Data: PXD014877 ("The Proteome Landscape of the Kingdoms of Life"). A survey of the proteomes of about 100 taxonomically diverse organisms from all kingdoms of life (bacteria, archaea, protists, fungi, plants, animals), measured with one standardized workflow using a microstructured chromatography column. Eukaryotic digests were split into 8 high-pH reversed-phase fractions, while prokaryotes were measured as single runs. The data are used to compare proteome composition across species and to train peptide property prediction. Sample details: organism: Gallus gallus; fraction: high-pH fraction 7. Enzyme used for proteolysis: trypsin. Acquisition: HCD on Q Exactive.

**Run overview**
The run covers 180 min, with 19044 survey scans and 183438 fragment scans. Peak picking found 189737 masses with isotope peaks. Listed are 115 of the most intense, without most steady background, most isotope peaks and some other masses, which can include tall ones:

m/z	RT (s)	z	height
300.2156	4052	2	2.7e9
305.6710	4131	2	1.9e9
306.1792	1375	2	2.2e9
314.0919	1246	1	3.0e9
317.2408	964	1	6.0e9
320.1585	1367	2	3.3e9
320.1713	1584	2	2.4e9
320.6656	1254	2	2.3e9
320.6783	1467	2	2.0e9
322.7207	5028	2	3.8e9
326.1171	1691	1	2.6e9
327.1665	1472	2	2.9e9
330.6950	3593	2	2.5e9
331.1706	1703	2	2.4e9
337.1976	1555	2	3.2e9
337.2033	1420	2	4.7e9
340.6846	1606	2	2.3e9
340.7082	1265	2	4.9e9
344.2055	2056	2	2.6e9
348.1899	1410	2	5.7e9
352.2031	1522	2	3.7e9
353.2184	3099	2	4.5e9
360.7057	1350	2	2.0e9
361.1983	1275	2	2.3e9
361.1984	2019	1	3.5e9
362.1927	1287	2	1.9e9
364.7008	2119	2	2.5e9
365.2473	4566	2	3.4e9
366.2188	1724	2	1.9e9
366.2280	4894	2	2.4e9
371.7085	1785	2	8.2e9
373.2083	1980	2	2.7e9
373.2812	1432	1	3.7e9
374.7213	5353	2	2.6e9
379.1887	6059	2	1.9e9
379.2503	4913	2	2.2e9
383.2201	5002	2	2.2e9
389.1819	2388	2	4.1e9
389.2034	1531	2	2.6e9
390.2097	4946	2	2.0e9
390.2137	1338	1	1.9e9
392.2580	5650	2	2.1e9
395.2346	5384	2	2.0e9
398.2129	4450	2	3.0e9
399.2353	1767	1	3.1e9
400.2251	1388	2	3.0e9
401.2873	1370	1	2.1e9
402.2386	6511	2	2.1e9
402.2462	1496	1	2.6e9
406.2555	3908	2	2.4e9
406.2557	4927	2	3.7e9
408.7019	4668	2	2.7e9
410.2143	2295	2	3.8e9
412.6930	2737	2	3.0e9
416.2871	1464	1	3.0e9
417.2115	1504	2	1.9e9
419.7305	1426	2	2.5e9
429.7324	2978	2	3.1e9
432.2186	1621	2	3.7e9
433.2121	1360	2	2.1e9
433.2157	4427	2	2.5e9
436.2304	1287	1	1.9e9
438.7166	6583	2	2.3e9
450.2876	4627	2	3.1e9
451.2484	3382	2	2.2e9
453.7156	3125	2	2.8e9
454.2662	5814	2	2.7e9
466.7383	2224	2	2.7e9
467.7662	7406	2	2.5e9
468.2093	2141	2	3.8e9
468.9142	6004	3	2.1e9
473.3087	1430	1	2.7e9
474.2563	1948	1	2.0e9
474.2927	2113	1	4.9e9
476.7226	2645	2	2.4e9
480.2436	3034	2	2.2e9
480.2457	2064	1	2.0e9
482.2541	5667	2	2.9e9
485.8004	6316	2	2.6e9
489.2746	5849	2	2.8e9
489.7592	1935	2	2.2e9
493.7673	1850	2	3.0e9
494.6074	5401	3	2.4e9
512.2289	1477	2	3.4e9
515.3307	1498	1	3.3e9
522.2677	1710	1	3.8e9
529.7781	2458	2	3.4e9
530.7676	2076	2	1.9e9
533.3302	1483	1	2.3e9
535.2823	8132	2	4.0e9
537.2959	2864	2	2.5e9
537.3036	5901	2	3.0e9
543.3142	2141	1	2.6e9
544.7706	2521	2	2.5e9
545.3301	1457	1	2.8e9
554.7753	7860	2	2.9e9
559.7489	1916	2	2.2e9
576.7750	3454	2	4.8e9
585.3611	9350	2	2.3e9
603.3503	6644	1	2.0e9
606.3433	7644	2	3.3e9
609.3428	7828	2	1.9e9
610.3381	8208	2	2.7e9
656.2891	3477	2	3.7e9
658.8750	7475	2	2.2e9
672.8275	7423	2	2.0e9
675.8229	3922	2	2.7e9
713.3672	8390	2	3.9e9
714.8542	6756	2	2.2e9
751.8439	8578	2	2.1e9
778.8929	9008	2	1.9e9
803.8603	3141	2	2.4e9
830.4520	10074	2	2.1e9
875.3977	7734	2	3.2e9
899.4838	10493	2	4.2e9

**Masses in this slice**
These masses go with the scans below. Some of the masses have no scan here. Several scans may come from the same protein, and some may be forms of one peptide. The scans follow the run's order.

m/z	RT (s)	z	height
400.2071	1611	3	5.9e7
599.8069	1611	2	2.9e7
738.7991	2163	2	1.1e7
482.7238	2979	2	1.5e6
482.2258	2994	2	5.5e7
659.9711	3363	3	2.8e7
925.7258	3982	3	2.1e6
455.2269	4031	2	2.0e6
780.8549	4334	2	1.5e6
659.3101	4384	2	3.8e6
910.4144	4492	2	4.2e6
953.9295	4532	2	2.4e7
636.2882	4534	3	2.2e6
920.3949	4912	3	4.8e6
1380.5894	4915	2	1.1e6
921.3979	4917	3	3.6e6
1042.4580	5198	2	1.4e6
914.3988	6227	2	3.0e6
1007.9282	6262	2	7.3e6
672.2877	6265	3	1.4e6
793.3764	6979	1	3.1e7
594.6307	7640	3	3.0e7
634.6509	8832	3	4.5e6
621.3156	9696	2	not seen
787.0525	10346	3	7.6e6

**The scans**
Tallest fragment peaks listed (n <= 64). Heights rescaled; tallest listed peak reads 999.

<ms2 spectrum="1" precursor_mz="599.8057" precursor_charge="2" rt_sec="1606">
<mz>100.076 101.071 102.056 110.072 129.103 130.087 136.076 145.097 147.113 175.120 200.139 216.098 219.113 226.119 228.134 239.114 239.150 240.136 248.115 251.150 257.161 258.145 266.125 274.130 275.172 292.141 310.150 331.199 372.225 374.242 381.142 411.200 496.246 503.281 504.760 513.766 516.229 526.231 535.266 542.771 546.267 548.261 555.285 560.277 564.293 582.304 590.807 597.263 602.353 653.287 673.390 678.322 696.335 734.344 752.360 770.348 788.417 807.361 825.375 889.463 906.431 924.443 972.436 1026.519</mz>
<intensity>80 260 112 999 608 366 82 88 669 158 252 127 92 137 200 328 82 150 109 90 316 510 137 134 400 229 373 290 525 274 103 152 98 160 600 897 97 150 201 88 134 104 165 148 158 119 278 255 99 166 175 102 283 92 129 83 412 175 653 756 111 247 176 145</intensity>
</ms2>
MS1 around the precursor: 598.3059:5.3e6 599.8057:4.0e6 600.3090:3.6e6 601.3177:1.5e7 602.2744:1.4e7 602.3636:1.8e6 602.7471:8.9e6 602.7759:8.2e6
Likeliest peptide: ATHTDAVEVQK
Estimated probability: 99%
Alternatives: nothing close
Protein: SON DNA and RNA binding protein (SON, A0A8V0YE42)
Assigned peaks: 147.113 y(1), 275.172 y(2), 374.242 y(3), 503.281 y(4), 602.353 y(5), 673.390 y(6), 788.417 y(7), 889.463 y(8), 1026.519 y(9), 513.766 y(9)++, 564.293 y(10)++, 310.150 b(3), 411.200 b(4), 526.231 b(5), 597.263 b(6), 696.335 b(7), 825.375 b(8), 924.443 b(9), 129.103 y(1)-H2O, 130.087 y(1)-NH3, 257.161 y(2)-H2O, 258.145 y(2)-NH3, 504.760 y(9)-H2O++, 555.285 y(10)-H2O++, 292.141 b(3)-H2O, 678.322 b(7)-H2O, 807.361 b(8)-H2O, 906.431 b(9)-H2O, 145.097 a(2), 590.807 parent-H2O++, 200.139 internal VQ-CO, 228.134 internal VQ, 239.114 internal TH, 101.071 immonium Q, 102.056 immonium E, 110.072 immonium H

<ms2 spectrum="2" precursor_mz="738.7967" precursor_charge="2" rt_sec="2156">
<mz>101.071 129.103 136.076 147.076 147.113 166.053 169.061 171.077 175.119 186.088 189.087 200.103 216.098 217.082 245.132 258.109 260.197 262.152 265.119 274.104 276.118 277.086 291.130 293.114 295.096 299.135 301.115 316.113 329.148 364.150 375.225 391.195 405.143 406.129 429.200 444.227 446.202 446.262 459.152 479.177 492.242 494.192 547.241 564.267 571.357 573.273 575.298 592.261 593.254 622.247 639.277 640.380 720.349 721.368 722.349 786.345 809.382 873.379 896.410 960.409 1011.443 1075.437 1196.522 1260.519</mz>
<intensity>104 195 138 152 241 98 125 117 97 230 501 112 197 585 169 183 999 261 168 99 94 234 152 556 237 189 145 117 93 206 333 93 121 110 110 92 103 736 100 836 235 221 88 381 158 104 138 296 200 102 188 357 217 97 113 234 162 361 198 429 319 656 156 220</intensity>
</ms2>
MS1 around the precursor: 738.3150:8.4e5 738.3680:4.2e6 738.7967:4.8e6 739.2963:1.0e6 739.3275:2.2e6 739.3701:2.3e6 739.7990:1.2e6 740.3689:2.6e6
Likeliest peptide: SEGQDSSFM[Oxidation]TESR
Estimated probability: 99%
Alternatives: nothing close
Protein: SON DNA and RNA binding protein (SON, A0A8V0YE42)
Assigned peaks: 175.119 y(1), 262.152 y(2), 391.195 y(3), 492.242 y(4), 639.277 y(5), 786.345 y(6), 873.379 y(7), 960.409 y(8), 1075.437 y(9), 1260.519 y(11), 217.082 b(2), 274.104 b(3), 622.247 y(5)-NH3, 722.349 y(6)-CH4SO, 809.382 y(7)-CH4SO, 896.410 y(8)-CH4SO, 1011.443 y(9)-CH4SO, 1196.522 y(11)-CH4SO, 189.087 a(2), 301.115 internal GQD, 101.071 immonium Q

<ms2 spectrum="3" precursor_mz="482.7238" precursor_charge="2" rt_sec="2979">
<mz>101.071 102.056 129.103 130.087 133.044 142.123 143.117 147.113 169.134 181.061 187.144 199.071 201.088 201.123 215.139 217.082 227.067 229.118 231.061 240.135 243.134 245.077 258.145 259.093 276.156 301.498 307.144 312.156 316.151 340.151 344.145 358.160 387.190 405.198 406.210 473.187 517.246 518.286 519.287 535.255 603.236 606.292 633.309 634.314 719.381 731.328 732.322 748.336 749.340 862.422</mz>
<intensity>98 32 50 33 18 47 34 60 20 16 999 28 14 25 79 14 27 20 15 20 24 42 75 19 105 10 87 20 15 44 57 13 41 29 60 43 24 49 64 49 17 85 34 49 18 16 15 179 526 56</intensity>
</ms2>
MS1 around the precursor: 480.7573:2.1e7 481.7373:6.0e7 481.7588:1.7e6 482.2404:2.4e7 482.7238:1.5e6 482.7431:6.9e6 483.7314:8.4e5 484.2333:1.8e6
Likeliest peptide: EDLAEVC[Carbamidomethyl]K via the M+1 peak
Estimated probability: 90%
Alternatives: nothing close
Protein: Chromosome 1 open reading frame 35 (C1orf35, A0A1D5PYM3)
Assigned peaks: 147.113 y(1), 307.144 y(2), 406.210 y(3), 535.255 y(4), 606.292 y(5), 719.381 y(6), 245.077 b(2), 358.160 b(3), 129.103 y(1)-H2O, 130.087 y(1)-NH3, 517.246 y(4)-H2O, 227.067 b(2)-H2O, 340.151 b(3)-H2O, 102.056 a(1), 217.082 a(2), 133.044 immonium C(cam)

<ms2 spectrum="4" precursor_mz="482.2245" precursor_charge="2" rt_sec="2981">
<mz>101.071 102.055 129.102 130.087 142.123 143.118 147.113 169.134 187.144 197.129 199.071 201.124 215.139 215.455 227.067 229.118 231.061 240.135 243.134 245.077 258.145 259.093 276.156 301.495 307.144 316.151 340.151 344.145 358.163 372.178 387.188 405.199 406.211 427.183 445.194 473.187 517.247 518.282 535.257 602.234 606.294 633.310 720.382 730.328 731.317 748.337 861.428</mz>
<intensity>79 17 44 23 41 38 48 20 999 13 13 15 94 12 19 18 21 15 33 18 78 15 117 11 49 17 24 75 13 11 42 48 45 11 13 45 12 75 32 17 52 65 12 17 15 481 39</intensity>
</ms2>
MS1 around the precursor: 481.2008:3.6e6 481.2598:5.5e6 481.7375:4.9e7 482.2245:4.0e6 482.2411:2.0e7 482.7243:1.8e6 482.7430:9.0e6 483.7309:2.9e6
Likeliest peptide: EDLAEVC[Carbamidomethyl]K
Estimated probability: 90%
Alternatives: nothing close
Protein: Chromosome 1 open reading frame 35 (C1orf35, A0A1D5PYM3)
Assigned peaks: 147.113 y(1), 307.144 y(2), 406.211 y(3), 535.257 y(4), 606.294 y(5), 245.077 b(2), 358.163 b(3), 129.102 y(1)-H2O, 130.087 y(1)-NH3, 517.247 y(4)-H2O, 227.067 b(2)-H2O, 340.151 b(3)-H2O, 102.055 a(1)

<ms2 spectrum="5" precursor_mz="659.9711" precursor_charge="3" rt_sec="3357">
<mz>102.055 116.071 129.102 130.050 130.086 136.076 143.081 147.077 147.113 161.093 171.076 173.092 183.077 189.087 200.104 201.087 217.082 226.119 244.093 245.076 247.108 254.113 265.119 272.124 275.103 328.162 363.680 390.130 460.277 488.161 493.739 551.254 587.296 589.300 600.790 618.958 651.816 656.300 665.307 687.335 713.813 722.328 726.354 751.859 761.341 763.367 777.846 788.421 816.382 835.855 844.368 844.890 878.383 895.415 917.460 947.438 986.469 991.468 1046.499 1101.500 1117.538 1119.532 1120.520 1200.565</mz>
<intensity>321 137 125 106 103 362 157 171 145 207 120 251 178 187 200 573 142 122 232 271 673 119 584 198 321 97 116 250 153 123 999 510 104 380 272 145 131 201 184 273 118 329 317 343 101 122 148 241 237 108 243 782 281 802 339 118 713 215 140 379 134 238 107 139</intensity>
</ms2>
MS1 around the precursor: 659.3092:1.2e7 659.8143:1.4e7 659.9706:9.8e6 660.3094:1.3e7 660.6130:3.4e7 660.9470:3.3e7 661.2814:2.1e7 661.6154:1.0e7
Likeliest peptide: STTGEEAEDREPSLTAER
Estimated probability: 90%
Alternatives: nothing close
Protein: SON DNA and RNA binding protein (SON, A0A8V0YE42)
Assigned peaks: 587.296 y(10)++, 651.816 y(11)++, 687.335 y(12)++, 751.859 y(13)++, 816.382 y(14)++, 844.890 y(15)++, 895.415 y(16)++, 189.087 b(2), 171.076 b(2)-H2O, 272.124 b(3)-H2O, 161.093 a(2), 102.055 immonium E

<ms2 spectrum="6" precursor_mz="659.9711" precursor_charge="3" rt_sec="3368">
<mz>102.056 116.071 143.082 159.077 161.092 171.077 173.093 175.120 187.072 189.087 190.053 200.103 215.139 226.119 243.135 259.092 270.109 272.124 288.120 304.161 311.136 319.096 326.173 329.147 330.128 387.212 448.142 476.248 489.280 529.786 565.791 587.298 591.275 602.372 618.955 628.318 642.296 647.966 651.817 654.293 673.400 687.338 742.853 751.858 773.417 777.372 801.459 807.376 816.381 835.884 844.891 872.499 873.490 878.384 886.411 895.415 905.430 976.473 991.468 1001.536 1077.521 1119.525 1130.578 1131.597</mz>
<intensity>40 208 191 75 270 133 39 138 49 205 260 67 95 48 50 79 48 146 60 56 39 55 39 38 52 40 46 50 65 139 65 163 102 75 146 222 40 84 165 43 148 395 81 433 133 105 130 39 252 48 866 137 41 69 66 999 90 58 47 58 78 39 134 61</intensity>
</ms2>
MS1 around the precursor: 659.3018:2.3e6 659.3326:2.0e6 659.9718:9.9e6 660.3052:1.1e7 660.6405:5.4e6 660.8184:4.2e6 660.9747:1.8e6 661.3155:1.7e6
Same precursor as scan 5 and at about the same time. Recurring here: scan 5's b(2), y(10)++, y(11)++, y(12)++, y(13)++, y(14)++, y(15)++ and y(16)++.
Likeliest peptide: STTGEEAEDREPSLTAER
Estimated probability: 99%
Alternatives: nothing close
Protein: SON DNA and RNA binding protein (SON, A0A8V0YE42)
Assigned peaks: 175.120 y(1), 304.161 y(2), 476.248 y(4), 773.417 y(7), 387.212 y(7)++, 529.786 y(9)++, 587.298 y(10)++, 651.817 y(11)++, 687.338 y(12)++, 751.858 y(13)++, 816.381 y(14)++, 844.891 y(15)++, 895.415 y(16)++, 189.087 b(2), 742.853 y(13)-H2O++, 807.376 y(14)-H2O++, 835.884 y(15)-H2O++, 886.411 y(16)-H2O++, 171.077 b(2)-H2O, 272.124 b(3)-H2O, 329.147 b(4)-H2O, 161.092 a(2), 654.293 parent-NH3+++, 159.077 internal TG, 173.093 internal TA, 187.072 internal GE, 215.139 internal LT, 259.092 internal EE, 270.109 internal TGE-H2O, 288.120 internal TGE, 330.128 internal EEA, 102.056 immonium E

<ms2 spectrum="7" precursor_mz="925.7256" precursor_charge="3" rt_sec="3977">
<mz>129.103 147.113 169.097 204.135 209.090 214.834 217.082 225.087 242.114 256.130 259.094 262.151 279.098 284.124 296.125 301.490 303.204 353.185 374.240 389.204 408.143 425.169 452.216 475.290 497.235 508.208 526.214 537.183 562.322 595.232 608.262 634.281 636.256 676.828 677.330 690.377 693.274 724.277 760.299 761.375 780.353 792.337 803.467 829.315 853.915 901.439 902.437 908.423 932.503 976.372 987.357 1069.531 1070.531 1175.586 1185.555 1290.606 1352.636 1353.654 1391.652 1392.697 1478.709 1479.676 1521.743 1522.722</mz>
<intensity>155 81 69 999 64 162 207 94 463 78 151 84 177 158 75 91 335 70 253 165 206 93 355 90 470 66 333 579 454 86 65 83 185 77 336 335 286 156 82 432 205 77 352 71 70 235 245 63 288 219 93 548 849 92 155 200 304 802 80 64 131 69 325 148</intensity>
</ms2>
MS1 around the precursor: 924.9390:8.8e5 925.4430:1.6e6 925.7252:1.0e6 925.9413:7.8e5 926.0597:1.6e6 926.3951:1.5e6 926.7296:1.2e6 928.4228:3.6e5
Likeliest peptide: EPSETSESESSM[Oxidation]STDDQELQSTAVGK
Estimated probability: 99%
Alternatives: nothing close
Protein: SON DNA and RNA binding protein (SON, A0A8V0YE42)
Assigned peaks: 147.113 y(1), 204.135 y(2), 303.204 y(3), 374.240 y(4), 475.290 y(5), 562.322 y(6), 690.377 y(7), 803.467 y(8), 932.503 y(9), 1175.586 y(11), 1290.606 y(12), 1391.652 y(13), 1478.709 y(14), 760.299 b(7), 976.372 b(9), 129.103 y(1)-H2O, 209.090 b(2)-H2O, 296.125 b(3)-H2O, 425.169 b(4)-H2O, 526.214 b(5)-H2O, 829.315 b(8)-H2O

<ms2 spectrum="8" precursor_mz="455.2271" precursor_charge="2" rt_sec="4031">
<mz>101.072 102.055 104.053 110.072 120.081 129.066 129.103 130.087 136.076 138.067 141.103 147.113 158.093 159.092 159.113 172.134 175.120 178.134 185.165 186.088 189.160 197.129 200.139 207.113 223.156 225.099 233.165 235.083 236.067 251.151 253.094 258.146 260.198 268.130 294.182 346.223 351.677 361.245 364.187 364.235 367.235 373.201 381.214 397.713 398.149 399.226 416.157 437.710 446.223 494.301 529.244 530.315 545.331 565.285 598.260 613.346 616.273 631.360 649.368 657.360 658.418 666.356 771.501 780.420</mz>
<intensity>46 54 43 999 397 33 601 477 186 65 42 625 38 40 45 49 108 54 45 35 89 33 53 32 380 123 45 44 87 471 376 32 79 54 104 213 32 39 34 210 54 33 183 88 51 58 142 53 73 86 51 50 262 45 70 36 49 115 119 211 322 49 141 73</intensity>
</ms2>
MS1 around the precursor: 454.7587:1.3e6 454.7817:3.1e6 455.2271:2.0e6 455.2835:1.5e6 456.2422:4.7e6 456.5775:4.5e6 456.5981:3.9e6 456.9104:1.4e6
Likeliest peptide: DHYLSFK
Estimated probability: 99%
Alternatives: nothing close
Protein: SON DNA and RNA binding protein (SON, A0A8V0YE42)
Assigned peaks: 147.113 y(1), 294.182 y(2), 381.214 y(3), 494.301 y(4), 657.360 y(5), 397.713 y(6)++, 253.094 b(2), 416.157 b(3), 529.244 b(4), 616.273 b(5), 129.103 y(1)-H2O, 130.087 y(1)-NH3, 364.187 y(3)-NH3, 235.083 b(2)-H2O, 398.149 b(3)-H2O, 598.260 b(5)-H2O, 225.099 a(2), 446.223 parent-H2O++, 110.072 immonium H, 120.081 immonium F, 136.076 immonium Y

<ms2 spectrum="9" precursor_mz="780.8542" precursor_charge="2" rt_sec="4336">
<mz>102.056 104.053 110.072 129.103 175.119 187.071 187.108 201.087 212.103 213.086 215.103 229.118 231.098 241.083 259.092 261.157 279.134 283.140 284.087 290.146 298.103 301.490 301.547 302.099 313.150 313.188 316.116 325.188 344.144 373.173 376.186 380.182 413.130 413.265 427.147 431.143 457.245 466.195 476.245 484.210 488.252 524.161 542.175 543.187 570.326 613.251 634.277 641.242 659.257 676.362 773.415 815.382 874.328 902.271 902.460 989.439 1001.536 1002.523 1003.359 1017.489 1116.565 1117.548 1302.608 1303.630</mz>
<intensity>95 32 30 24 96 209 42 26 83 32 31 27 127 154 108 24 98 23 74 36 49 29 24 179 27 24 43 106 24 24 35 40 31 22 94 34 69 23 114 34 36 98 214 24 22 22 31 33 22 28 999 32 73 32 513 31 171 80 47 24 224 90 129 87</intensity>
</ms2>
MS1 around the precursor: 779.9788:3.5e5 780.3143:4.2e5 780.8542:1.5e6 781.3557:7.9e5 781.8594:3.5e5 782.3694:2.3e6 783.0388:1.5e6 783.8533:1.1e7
Likeliest peptide: EEGEDVEPSLTAER
Estimated probability: 99%
Alternatives: nothing close
Protein: SON DNA and RNA binding protein (SON, A0A8V0YE42)
Assigned peaks: 175.119 y(1), 476.245 y(4), 676.362 y(6), 773.415 y(7), 902.460 y(8), 1001.536 y(9), 1116.565 y(10), 1302.608 y(12), 259.092 b(2), 316.116 b(3), 659.257 b(6), 241.083 b(2)-H2O, 298.103 b(3)-H2O, 427.147 b(4)-H2O, 542.175 b(5)-H2O, 641.242 b(6)-H2O, 102.056 a(1), 231.098 a(2), 187.071 internal EG, 187.108 internal DV-CO, 201.087 internal AE, 215.103 internal DV, 229.118 internal VE, 284.087 internal GED-H2O, 302.099 internal GED, 344.144 internal EDV, 431.143 internal EGED

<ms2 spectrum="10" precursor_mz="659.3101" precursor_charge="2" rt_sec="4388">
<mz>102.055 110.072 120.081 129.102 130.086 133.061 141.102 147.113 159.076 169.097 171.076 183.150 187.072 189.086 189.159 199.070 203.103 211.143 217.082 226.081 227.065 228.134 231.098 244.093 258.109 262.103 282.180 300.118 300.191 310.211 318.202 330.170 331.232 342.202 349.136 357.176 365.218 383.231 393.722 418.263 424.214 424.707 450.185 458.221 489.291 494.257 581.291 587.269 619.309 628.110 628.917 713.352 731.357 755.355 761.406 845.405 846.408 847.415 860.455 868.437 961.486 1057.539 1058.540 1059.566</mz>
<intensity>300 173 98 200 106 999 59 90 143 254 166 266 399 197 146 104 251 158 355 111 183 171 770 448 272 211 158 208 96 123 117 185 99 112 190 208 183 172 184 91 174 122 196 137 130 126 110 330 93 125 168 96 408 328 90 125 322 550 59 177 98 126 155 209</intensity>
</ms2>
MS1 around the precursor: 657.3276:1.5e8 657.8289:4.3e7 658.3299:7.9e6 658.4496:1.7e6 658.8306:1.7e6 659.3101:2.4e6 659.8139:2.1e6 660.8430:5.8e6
Likeliest peptide: TEVQEPALTSEN
Estimated probability: 99%
Alternatives: nothing close
Protein: SON DNA and RNA binding protein (SON, A0A8V0YE42)
Assigned peaks: 133.061 y(1), 262.103 y(2), 349.136 y(3), 450.185 y(4), 731.357 y(7), 231.098 b(2), 330.170 b(3), 458.221 b(4), 587.269 b(5), 755.355 b(7), 868.437 b(8), 244.093 y(2)-H2O, 713.352 y(7)-H2O, 203.103 a(2), 282.180 internal PAL, 357.176 internal EVQ, 383.231 internal PALT, 102.055 immonium E

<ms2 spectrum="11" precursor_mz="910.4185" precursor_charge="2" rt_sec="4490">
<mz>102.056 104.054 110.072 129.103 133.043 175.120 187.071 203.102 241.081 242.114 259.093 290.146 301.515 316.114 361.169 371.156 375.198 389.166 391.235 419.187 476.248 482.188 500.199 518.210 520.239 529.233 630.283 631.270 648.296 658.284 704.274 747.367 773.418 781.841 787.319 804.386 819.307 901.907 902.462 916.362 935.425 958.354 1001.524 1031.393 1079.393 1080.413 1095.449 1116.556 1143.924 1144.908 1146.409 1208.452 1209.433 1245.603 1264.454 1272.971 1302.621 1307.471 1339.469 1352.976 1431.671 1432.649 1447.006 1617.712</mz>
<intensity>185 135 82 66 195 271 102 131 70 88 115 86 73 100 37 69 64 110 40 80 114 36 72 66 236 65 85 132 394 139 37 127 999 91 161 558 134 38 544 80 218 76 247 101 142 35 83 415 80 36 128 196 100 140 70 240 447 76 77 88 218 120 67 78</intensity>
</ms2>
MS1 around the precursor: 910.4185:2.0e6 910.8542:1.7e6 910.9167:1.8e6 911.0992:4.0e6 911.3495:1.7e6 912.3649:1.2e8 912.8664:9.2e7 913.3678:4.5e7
Against scan 9, the neutral mass is about 259.13 Da heavier. The peaks in common include scan 9's y(1), y(4), y(7), y(8), y(9), y(10) and y(12). Shifted by that mass: scan 9's b(2) to 518.210 (b(5) here).
Likeliest peptide: TTGEEGEDVEPSLTAER
Estimated probability: 90%
Alternatives: nothing close
Protein: SON DNA and RNA binding protein (SON, A0A8V0YE42)
Assigned peaks: 175.120 y(1), 375.198 y(3), 476.248 y(4), 773.418 y(7), 902.462 y(8), 1001.524 y(9), 1116.556 y(10), 1245.603 y(11), 1302.621 y(12), 1431.671 y(13), 1617.712 y(15), 203.102 b(2), 389.166 b(4), 518.210 b(5), 704.274 b(7), 819.307 b(8), 242.114 b(3)-H2O, 371.156 b(4)-H2O, 500.199 b(5)-H2O, 901.907 parent-NH3++, 187.071 internal GE, 241.081 internal EE-H2O, 259.093 internal EE, 316.114 internal GEE, 102.056 immonium E

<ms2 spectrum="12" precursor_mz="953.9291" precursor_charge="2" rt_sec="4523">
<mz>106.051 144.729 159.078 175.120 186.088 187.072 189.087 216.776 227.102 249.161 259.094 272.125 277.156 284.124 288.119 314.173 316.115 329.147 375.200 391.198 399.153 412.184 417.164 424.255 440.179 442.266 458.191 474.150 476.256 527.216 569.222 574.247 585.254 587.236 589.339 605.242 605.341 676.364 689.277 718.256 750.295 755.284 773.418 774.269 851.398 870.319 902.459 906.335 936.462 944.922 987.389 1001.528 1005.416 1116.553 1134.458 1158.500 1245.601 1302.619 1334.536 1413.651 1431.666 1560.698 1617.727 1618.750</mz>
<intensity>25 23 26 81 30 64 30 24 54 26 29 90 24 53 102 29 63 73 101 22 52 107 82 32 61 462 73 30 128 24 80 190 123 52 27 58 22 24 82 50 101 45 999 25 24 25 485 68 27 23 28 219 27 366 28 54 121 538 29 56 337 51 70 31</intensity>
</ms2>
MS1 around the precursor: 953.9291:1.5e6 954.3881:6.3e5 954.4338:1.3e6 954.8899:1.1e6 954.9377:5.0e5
Compared with scan 11, the neutral mass is about 87.02 Da heavier. Recurring here: scan 11's y(7), y(8), y(9), y(10), y(11), y(12), y(13) and y(15). Moved by the same mass: that scan's b(5) to 605.242 (b(6) here), b(8) to 906.335 (b(9) here).
Likeliest peptide: STTGEEGEDVEPSLTAER
Estimated probability: 99%
Alternatives: nothing close
Protein: SON DNA and RNA binding protein (SON, A0A8V0YE42)
Assigned peaks: 175.120 y(1), 375.200 y(3), 676.364 y(6), 773.418 y(7), 902.459 y(8), 1001.528 y(9), 1116.553 y(10), 1245.601 y(11), 1302.619 y(12), 1431.666 y(13), 1560.698 y(14), 1617.727 y(15), 189.087 b(2), 605.242 b(6), 906.335 b(9), 1413.651 y(13)-H2O, 272.125 b(3)-H2O, 329.147 b(4)-H2O, 458.191 b(5)-H2O, 587.236 b(6)-H2O, 987.389 b(10)-H2O, 944.922 parent-H2O++, 159.078 internal TG, 187.072 internal GE, 227.102 internal EP, 259.094 internal EE, 288.119 internal TGE, 316.115 internal GEE, 417.164 internal TGEE

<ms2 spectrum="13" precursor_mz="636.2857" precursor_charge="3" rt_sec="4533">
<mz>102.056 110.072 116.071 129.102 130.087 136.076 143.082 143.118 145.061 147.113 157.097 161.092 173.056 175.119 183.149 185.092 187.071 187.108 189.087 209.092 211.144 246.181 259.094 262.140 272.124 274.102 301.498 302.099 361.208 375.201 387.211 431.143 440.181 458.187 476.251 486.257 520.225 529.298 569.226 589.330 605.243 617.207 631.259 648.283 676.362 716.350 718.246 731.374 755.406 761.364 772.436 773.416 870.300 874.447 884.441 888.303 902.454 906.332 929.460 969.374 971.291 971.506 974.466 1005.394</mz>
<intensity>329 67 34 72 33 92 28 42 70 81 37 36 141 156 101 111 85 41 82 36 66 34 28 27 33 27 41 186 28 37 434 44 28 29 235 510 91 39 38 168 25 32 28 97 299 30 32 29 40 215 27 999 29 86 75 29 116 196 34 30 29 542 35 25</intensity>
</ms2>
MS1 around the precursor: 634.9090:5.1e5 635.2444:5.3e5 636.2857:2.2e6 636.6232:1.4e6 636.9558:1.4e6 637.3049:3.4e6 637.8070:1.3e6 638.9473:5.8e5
Same neutral mass as scan 12, at another charge and at about the same time. Shared peaks include scan 12's b(2), b(6), b(9), y(1), y(3), y(6), y(7) and y(8).
Likeliest peptide: STTGEEGEDVEPSLTAER
Estimated probability: 99%
Alternatives: nothing close
Protein: SON DNA and RNA binding protein (SON, A0A8V0YE42)
Assigned peaks: 175.119 y(1), 375.201 y(3), 476.251 y(4), 589.330 y(5), 676.362 y(6), 773.416 y(7), 387.211 y(7)++, 902.454 y(8), 189.087 b(2), 605.243 b(6), 906.332 b(9), 1005.394 b(10), 755.406 y(7)-H2O, 884.441 y(8)-H2O, 272.124 b(3)-H2O, 458.187 b(5)-H2O, 161.092 a(2), 262.140 a(3), 157.097 internal PS-CO, 185.092 internal PS, 187.071 internal GE, 259.094 internal EE, 302.099 internal GED, 431.143 internal EGED, 102.056 immonium E

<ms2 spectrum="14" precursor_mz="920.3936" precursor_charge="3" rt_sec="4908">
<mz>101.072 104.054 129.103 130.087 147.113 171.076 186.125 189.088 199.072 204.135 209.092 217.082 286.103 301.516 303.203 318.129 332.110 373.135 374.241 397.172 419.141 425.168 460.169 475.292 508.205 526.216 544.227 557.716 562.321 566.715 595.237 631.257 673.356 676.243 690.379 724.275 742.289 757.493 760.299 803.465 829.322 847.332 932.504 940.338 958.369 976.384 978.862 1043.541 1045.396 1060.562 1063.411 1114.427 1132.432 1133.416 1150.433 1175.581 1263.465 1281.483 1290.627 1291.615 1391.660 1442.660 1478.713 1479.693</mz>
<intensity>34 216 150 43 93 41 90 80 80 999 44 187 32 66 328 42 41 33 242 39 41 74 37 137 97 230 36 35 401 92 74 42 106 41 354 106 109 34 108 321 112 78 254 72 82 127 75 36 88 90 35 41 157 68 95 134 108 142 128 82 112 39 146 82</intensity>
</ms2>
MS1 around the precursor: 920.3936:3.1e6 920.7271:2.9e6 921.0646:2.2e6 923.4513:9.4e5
Compared with scan 7, this peptide measures about 16.00 Da lighter. Shared peaks include scan 7's y(6), y(7), y(8), y(9), y(11), y(12), y(13) and y(14).
Likeliest peptide: EPSETSESESSMSTDDQELQSTAVGK
Estimated probability: 98%
Alternatives: nothing close
Protein: SON DNA and RNA binding protein (SON, A0A8V0YE42)
Assigned peaks: 147.113 y(1), 204.135 y(2), 303.203 y(3), 374.241 y(4), 475.292 y(5), 562.321 y(6), 690.379 y(7), 803.465 y(8), 932.504 y(9), 1060.562 y(10), 1175.581 y(11), 1290.627 y(12), 1391.660 y(13), 1478.713 y(14), 544.227 b(5), 631.257 b(6), 760.299 b(7), 847.332 b(8), 976.384 b(9), 1063.411 b(10), 1150.433 b(11), 1281.483 b(12), 129.103 y(1)-H2O, 130.087 y(1)-NH3, 186.125 y(2)-H2O, 673.356 y(7)-NH3, 1043.541 y(10)-NH3, 209.092 b(2)-H2O, 425.168 b(4)-H2O, 526.216 b(5)-H2O, 742.289 b(7)-H2O, 829.322 b(8)-H2O, 958.369 b(9)-H2O, 1045.396 b(10)-H2O, 1132.432 b(11)-H2O, 1263.465 b(12)-H2O, 171.076 internal TS-H2O, 189.088 internal TS, 199.072 internal SE-H2O, 217.082 internal SE, 318.129 internal SET, 332.110 internal TDD, 373.135 internal DQE, 419.141 internal STDD, 460.169 internal TDDQ, 101.072 immonium Q, 104.054 immonium M

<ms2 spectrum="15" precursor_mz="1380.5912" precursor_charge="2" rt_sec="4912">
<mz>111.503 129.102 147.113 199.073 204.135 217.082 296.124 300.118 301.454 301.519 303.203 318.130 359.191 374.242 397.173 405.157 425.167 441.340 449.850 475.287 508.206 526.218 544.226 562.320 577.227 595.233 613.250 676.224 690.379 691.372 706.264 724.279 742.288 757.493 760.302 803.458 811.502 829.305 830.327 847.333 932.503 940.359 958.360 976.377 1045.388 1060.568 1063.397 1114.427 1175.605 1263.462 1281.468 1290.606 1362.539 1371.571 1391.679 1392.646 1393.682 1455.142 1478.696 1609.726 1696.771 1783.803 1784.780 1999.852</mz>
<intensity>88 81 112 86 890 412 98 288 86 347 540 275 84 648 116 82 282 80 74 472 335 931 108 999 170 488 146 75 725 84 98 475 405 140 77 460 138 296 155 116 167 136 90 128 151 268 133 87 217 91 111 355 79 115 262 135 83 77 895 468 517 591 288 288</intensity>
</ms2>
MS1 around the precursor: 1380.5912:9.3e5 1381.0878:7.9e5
Likeliest peptide: EPSETSESESSMSTDDQELQSTAVGK via the M+1 peak
Estimated probability: 99%
Alternatives: nothing close
Protein: SON DNA and RNA binding protein (SON, A0A8V0YE42)
Assigned peaks: 147.113 y(1), 204.135 y(2), 303.203 y(3), 374.242 y(4), 475.287 y(5), 562.320 y(6), 690.379 y(7), 803.458 y(8), 932.503 y(9), 1060.568 y(10), 1175.605 y(11), 1290.606 y(12), 1391.679 y(13), 1478.696 y(14), 1609.726 y(15), 1696.771 y(16), 1783.803 y(17), 1999.852 y(19), 544.226 b(5), 760.302 b(7), 847.333 b(8), 976.377 b(9), 1063.397 b(10), 1281.468 b(12), 129.102 y(1)-H2O, 296.124 b(3)-H2O, 425.167 b(4)-H2O, 526.218 b(5)-H2O, 613.250 b(6)-H2O, 742.288 b(7)-H2O, 958.360 b(9)-H2O, 1045.388 b(10)-H2O, 1263.462 b(12)-H2O, 1371.571 parent-NH3++, 199.073 internal SE-H2O, 217.082 internal SE, 300.118 internal SET-H2O, 318.130 internal SET, 359.191 internal STAV

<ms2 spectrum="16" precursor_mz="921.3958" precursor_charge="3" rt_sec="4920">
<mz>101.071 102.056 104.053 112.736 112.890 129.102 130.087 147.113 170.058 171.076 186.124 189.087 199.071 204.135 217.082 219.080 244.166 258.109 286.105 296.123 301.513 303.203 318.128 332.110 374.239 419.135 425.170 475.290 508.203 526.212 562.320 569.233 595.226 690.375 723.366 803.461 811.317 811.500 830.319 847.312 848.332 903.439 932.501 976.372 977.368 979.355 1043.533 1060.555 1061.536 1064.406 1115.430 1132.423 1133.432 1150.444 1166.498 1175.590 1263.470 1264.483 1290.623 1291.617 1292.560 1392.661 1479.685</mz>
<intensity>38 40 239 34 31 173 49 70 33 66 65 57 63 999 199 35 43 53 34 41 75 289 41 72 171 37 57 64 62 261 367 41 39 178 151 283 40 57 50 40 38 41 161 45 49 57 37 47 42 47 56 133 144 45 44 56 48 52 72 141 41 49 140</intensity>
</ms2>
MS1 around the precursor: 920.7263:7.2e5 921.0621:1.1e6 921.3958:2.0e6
Likeliest peptide: EPSETSESESSMSTDDQELQSTAVGK via the M+3 peak
Estimated probability: 95%
Alternatives: nothing close
Protein: SON DNA and RNA binding protein (SON, A0A8V0YE42)
Assigned peaks: 147.113 y(1), 204.135 y(2), 303.203 y(3), 374.239 y(4), 475.290 y(5), 562.320 y(6), 690.375 y(7), 803.461 y(8), 932.501 y(9), 1060.555 y(10), 1175.590 y(11), 1290.623 y(12), 976.372 b(9), 1150.444 b(11), 129.102 y(1)-H2O, 130.087 y(1)-NH3, 186.124 y(2)-H2O, 1043.533 y(10)-NH3, 296.123 b(3)-H2O, 425.170 b(4)-H2O, 526.212 b(5)-H2O, 1132.423 b(11)-H2O, 1263.470 b(12)-H2O, 102.056 a(1), 171.076 internal TS-H2O, 189.087 internal TS, 199.071 internal SE-H2O, 217.082 internal SE, 219.080 internal SM, 258.109 internal QE, 318.128 internal SET, 332.110 internal TDD, 101.071 immonium Q, 104.053 immonium M, 977.368 b(9) iso1, 1133.432 b(11)-H2O iso1, 1264.483 b(12)-H2O iso1, 1291.617 y(12) iso1

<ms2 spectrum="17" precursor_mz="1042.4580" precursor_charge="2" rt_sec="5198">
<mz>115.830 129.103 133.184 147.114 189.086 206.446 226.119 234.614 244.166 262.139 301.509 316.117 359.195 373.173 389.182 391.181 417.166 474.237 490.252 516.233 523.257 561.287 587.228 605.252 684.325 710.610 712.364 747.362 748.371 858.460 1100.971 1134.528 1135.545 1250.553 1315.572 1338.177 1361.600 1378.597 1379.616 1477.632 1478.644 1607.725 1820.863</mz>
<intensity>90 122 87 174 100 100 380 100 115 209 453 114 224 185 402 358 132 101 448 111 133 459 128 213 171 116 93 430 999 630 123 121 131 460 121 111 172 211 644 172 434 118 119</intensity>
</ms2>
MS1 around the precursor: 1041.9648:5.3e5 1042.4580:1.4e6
Likeliest peptide: STTGEEVEDM[Oxidation]EPSLAVEDK via the M+2 peak
Estimated probability: 99%
Alternatives: nothing close
Protein: SON DNA and RNA binding protein (SON, A0A8V0YE42)
Assigned peaks: 147.114 y(1), 262.139 y(2), 391.181 y(3), 490.252 y(4), 561.287 y(5), 858.460 y(8), 1134.528 y(10), 1378.597 y(12), 189.086 b(2), 605.252 b(6), 129.103 y(1)-H2O, 373.173 y(3)-H2O, 1361.600 y(12)-NH3, 587.228 b(6)-H2O

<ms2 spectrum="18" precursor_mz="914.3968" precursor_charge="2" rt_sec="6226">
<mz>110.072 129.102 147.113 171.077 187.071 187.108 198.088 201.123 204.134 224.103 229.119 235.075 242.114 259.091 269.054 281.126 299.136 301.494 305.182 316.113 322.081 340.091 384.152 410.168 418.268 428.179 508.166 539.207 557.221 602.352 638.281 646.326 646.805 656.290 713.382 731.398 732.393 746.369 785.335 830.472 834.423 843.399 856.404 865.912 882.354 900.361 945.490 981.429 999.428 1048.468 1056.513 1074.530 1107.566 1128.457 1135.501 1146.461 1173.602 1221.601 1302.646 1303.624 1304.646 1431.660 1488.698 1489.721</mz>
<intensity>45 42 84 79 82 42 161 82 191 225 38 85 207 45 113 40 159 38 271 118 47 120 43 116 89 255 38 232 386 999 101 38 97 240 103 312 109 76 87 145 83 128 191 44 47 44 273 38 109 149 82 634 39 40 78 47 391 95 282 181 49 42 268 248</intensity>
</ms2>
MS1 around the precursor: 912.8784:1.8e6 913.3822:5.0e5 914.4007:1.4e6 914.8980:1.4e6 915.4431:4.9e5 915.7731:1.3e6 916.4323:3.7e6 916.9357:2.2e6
Likeliest peptide: S[Phospho]TAGEEVEDVEPSLTGK
Estimated probability: 90%
Alternatives: ST[Phospho]AGEEVEDVEPSLTGK - 10%
The doubt is over which residue is modified.
Protein: SON DNA and RNA binding protein (SON, A0A8V0YE42)
Assigned peaks (first sequence): 147.113 y(1), 204.134 y(2), 305.182 y(3), 418.268 y(4), 602.352 y(6), 731.398 y(7), 945.490 y(9), 1074.530 y(10), 1173.602 y(11), 1302.646 y(12), 1488.698 y(14), 269.054 b(2), 340.091 b(3), 129.102 y(1)-H2O, 187.108 y(2)-NH3, 713.382 y(7)-H2O, 1056.513 y(10)-H2O, 171.077 b(2)-H3PO4, 242.114 b(3)-H3PO4, 322.081 b(3)-H2O, 299.136 b(4)-H3PO4, 428.179 b(5)-H3PO4, 557.221 b(6)-H3PO4, 656.290 b(7)-H3PO4, 785.335 b(8)-H3PO4, 900.361 b(9)-H3PO4, 999.428 b(10)-H3PO4, 187.071 internal GE, 201.123 internal SL, 229.119 internal EV, 259.091 internal EE, 316.113 internal GEE

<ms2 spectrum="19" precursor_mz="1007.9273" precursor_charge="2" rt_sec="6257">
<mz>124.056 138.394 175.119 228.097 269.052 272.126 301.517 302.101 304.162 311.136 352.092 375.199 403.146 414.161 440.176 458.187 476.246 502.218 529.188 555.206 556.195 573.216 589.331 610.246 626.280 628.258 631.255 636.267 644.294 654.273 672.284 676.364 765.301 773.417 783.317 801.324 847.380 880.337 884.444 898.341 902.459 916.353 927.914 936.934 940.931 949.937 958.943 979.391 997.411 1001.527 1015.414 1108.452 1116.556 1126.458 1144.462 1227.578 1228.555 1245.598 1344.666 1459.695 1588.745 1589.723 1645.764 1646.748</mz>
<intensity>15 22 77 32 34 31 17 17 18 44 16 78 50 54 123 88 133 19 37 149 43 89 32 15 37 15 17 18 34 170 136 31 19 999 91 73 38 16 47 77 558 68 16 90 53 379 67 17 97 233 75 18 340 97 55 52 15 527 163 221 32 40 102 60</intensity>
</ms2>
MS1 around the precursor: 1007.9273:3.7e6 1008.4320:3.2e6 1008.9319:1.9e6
Likeliest peptide: S[Phospho]TTGEDVEDVEPSLTAER
Estimated probability: 90%
Alternatives: ST[Phospho]TGEDVEDVEPSLTAER - 5%
The doubt is over which residue is modified.
Protein: SON DNA and RNA binding protein (SON, A0A8V0YE42)
Assigned peaks (first sequence): 175.119 y(1), 304.162 y(2), 375.199 y(3), 476.246 y(4), 589.331 y(5), 676.364 y(6), 773.417 y(7), 902.459 y(8), 1001.527 y(9), 1116.556 y(10), 1245.598 y(11), 1344.666 y(12), 1459.695 y(13), 1588.745 y(14), 1645.764 y(15), 269.052 b(2), 884.444 y(8)-H2O, 1227.578 y(11)-H2O, 272.126 b(3)-H3PO4, 352.092 b(3)-H2O, 458.187 b(5)-H3PO4, 573.216 b(6)-H3PO4, 672.284 b(7)-H3PO4, 801.324 b(8)-H3PO4, 916.353 b(9)-H3PO4, 1015.414 b(10)-H3PO4, 1144.462 b(11)-H3PO4, 958.943 parent-H3PO4++, 302.101 internal GED, 403.146 internal TGED

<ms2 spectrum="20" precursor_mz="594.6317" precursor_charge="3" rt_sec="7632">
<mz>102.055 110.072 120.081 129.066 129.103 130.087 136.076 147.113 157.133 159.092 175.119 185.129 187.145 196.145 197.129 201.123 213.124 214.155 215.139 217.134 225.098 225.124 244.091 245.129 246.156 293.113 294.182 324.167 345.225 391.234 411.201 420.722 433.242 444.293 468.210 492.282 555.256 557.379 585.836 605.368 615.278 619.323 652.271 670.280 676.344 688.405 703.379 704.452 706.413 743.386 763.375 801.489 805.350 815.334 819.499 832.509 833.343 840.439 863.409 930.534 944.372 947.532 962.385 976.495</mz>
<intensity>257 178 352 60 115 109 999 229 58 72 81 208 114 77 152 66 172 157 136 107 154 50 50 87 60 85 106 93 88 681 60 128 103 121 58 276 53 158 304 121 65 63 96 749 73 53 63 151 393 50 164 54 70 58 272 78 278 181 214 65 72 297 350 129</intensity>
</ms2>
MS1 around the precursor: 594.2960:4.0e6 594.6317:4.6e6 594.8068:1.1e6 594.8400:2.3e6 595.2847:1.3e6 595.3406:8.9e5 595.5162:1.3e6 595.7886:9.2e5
Likeliest peptide: HSVSSGDYELTLTPFK via the M+1 peak
Estimated probability: 99%
Alternatives: nothing close
Protein: SON DNA and RNA binding protein (SON, A0A8V0YE42)
Assigned peaks: 147.113 y(1), 294.182 y(2), 391.234 y(3), 492.282 y(4), 605.368 y(5), 706.413 y(6), 819.499 y(7), 225.098 b(2), 324.167 b(3), 411.201 b(4), 555.256 b(6), 670.280 b(7), 833.343 b(8), 962.385 b(9), 129.103 y(1)-H2O, 130.087 y(1)-NH3, 688.405 y(6)-H2O, 801.489 y(7)-H2O, 930.534 y(8)-H2O, 652.271 b(7)-H2O, 815.334 b(8)-H2O, 944.372 b(9)-H2O, 805.350 a(8), 187.145 internal LT-CO, 197.129 internal LT-H2O, 215.139 internal LT, 217.134 internal PF-CO, 245.129 internal PF, 293.113 internal YE, 102.055 immonium E, 110.072 immonium H, 120.081 immonium F, 136.076 immonium Y

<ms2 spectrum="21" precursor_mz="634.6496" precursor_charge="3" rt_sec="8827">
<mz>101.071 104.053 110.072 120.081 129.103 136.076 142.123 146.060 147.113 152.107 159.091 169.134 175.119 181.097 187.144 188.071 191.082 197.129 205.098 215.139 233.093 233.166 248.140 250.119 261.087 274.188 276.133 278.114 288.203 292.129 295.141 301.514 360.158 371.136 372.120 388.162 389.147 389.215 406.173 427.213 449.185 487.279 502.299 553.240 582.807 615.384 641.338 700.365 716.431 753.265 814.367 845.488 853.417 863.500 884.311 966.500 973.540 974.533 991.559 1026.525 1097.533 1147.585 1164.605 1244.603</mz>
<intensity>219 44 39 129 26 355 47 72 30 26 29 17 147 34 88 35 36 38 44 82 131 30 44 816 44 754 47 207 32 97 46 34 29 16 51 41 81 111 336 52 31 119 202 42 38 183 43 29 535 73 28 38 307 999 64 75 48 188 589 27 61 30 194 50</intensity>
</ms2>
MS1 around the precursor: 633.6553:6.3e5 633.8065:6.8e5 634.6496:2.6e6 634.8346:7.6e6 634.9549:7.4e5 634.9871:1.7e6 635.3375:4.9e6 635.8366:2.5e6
Likeliest peptide: LTSEGGLFMLPDSHELR
Estimated probability: 90%
Alternatives: nothing close
Protein: SON DNA and RNA binding protein (SON, A0A8V0YE42)
Assigned peaks: 175.119 y(1), 288.203 y(2), 641.338 y(5), 853.417 y(7), 427.213 y(7)++, 966.500 y(8), 1097.533 y(9), 1244.603 y(10), 215.139 b(2), 197.129 b(2)-H2O, 187.144 a(2), 104.053 immonium M, 110.072 immonium H, 120.081 immonium F

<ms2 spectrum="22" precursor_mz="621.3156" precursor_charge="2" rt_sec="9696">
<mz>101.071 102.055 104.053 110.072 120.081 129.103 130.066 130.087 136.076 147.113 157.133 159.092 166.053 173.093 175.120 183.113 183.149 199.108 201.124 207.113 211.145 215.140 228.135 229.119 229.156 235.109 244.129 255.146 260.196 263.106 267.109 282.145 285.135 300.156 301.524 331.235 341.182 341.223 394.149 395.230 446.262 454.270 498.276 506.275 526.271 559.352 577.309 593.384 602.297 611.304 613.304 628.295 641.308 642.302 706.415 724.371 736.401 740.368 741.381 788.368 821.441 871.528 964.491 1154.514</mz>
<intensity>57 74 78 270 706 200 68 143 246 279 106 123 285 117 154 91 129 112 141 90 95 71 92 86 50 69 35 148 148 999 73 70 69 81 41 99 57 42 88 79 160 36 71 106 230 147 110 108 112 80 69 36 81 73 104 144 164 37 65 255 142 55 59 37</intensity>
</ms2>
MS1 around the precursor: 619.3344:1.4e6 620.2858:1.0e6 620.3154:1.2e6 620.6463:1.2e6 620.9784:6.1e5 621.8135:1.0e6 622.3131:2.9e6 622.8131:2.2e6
Likeliest peptide: SGVPLPPSLMPM[Oxidation]
Estimated probability: 99%
Alternatives: nothing close
Protein: SON DNA and RNA binding protein (SON, A0A8V0YE42)
Assigned peaks: 166.053 y(1), 263.106 y(2), 394.149 y(3), 788.368 y(7), 244.129 b(3), 341.182 b(4), 454.270 b(5), 102.055 y(1)-CH4SO, 199.108 y(2)-CH4SO, 724.371 y(7)-CH4SO, 282.145 internal PPS, 395.230 internal LPPS, 526.271 internal PPSLM, 104.053 immonium M

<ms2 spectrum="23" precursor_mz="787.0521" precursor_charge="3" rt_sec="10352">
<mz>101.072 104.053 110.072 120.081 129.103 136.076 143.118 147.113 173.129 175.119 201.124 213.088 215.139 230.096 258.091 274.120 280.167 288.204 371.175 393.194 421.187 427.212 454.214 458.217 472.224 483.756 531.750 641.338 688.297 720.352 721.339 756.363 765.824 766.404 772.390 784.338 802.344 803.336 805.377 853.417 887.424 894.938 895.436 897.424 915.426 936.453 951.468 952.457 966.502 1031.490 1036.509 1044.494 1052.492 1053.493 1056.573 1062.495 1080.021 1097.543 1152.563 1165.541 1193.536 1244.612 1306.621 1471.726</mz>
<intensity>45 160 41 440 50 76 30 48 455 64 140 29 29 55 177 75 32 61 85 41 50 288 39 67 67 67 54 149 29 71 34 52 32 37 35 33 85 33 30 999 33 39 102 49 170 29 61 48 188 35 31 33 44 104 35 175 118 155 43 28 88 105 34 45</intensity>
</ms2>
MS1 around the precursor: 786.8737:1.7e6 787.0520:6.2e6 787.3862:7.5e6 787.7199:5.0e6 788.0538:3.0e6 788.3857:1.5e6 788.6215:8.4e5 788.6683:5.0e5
Relative to scan 21, the neutral mass is about 457.21 Da heavier. Shared peaks include scan 21's y(1), y(2), y(5), y(7), y(7)++, y(8), y(9) and y(10).
Likeliest peptide: TVPC[Carbamidomethyl]LTSEGGLFMLPDSHELR
Estimated probability: 99%
Alternatives: nothing close
Protein: SON DNA and RNA binding protein (SON, A0A8V0YE42)
Assigned peaks: 175.119 y(1), 288.204 y(2), 641.338 y(5), 756.363 y(6), 853.417 y(7), 427.212 y(7)++, 966.502 y(8), 483.756 y(8)++, 1097.543 y(9), 1244.612 y(10), 1471.726 y(13), 894.938 y(16)++, 951.468 y(17)++, 1031.490 y(18)++, 1080.021 y(19)++, 720.352 y(19)+++, 201.124 b(2), 280.167 b(3)-H2O, 173.129 a(2), 213.088 internal PD, 215.139 internal LT, 230.096 internal PC[Carbamidomethyl]-CO, 258.091 internal PC[Carbamidomethyl], 274.120 internal C[Carbamidomethyl]L, 371.175 internal PC[Carbamidomethyl]L, 472.224 internal PC[Carbamidomethyl]LT, 688.297 internal PC[Carbamidomethyl]LTSE, 104.053 immonium M, 110.072 immonium H, 120.081 immonium F

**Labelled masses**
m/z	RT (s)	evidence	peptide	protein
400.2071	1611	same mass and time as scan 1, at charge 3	ATHTDAVEVQK	SON
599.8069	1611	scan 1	ATHTDAVEVQK	SON
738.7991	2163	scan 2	SEGQDSSFM[Oxidation]TESR	SON
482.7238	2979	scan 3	EDLAEVC[Carbamidomethyl]K via the M+1 peak	C1orf35
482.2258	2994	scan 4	EDLAEVC[Carbamidomethyl]K	C1orf35
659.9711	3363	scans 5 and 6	STTGEEAEDREPSLTAER	SON
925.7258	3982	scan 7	EPSETSESESSM[Oxidation]STDDQELQSTAVGK	SON
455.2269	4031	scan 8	DHYLSFK	SON
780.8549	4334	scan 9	EEGEDVEPSLTAER	SON
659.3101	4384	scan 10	TEVQEPALTSEN	SON
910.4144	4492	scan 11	TTGEEGEDVEPSLTAER	SON
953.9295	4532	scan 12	STTGEEGEDVEPSLTAER	SON
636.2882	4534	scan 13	STTGEEGEDVEPSLTAER	SON
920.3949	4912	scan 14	EPSETSESESSMSTDDQELQSTAVGK	SON
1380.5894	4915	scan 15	EPSETSESESSMSTDDQELQSTAVGK via the M+1 peak	SON
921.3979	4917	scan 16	EPSETSESESSMSTDDQELQSTAVGK via the M+3 peak	SON
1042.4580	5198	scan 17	STTGEEVEDM[Oxidation]EPSLAVEDK via the M+2 peak	SON
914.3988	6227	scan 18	S[Phospho]TAGEEVEDVEPSLTGK (site uncertain)	SON
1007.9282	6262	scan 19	S[Phospho]TTGEDVEDVEPSLTAER (site uncertain)	SON
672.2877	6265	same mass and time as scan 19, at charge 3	S[Phospho]TTGEDVEDVEPSLTAER (site uncertain)	SON
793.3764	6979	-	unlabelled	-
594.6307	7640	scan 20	HSVSSGDYELTLTPFK via the M+1 peak	SON
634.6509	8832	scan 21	LTSEGGLFMLPDSHELR	SON
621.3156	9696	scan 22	SGVPLPPSLMPM[Oxidation]	SON
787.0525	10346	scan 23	TVPC[Carbamidomethyl]LTSEGGLFMLPDSHELR	SON

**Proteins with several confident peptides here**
- Scans 1, 2, 5, 6, 7, 8, 9, 10, 11, 12, 13, 14, 15, 16, 17, 18, 19, 20, 21, 22 and 23: 16 peptides of SON DNA and RNA binding protein (SON, A0A8V0YE42). These scans cover residues 916-947, 987-1002, 1064-1075, 1214-1239, 1312-1318, 1532-1548, 1620-1637, 1650-1667, 1710-1727, 1740-1758, 1770-1782 and 2111-2122 of its 2489 residues.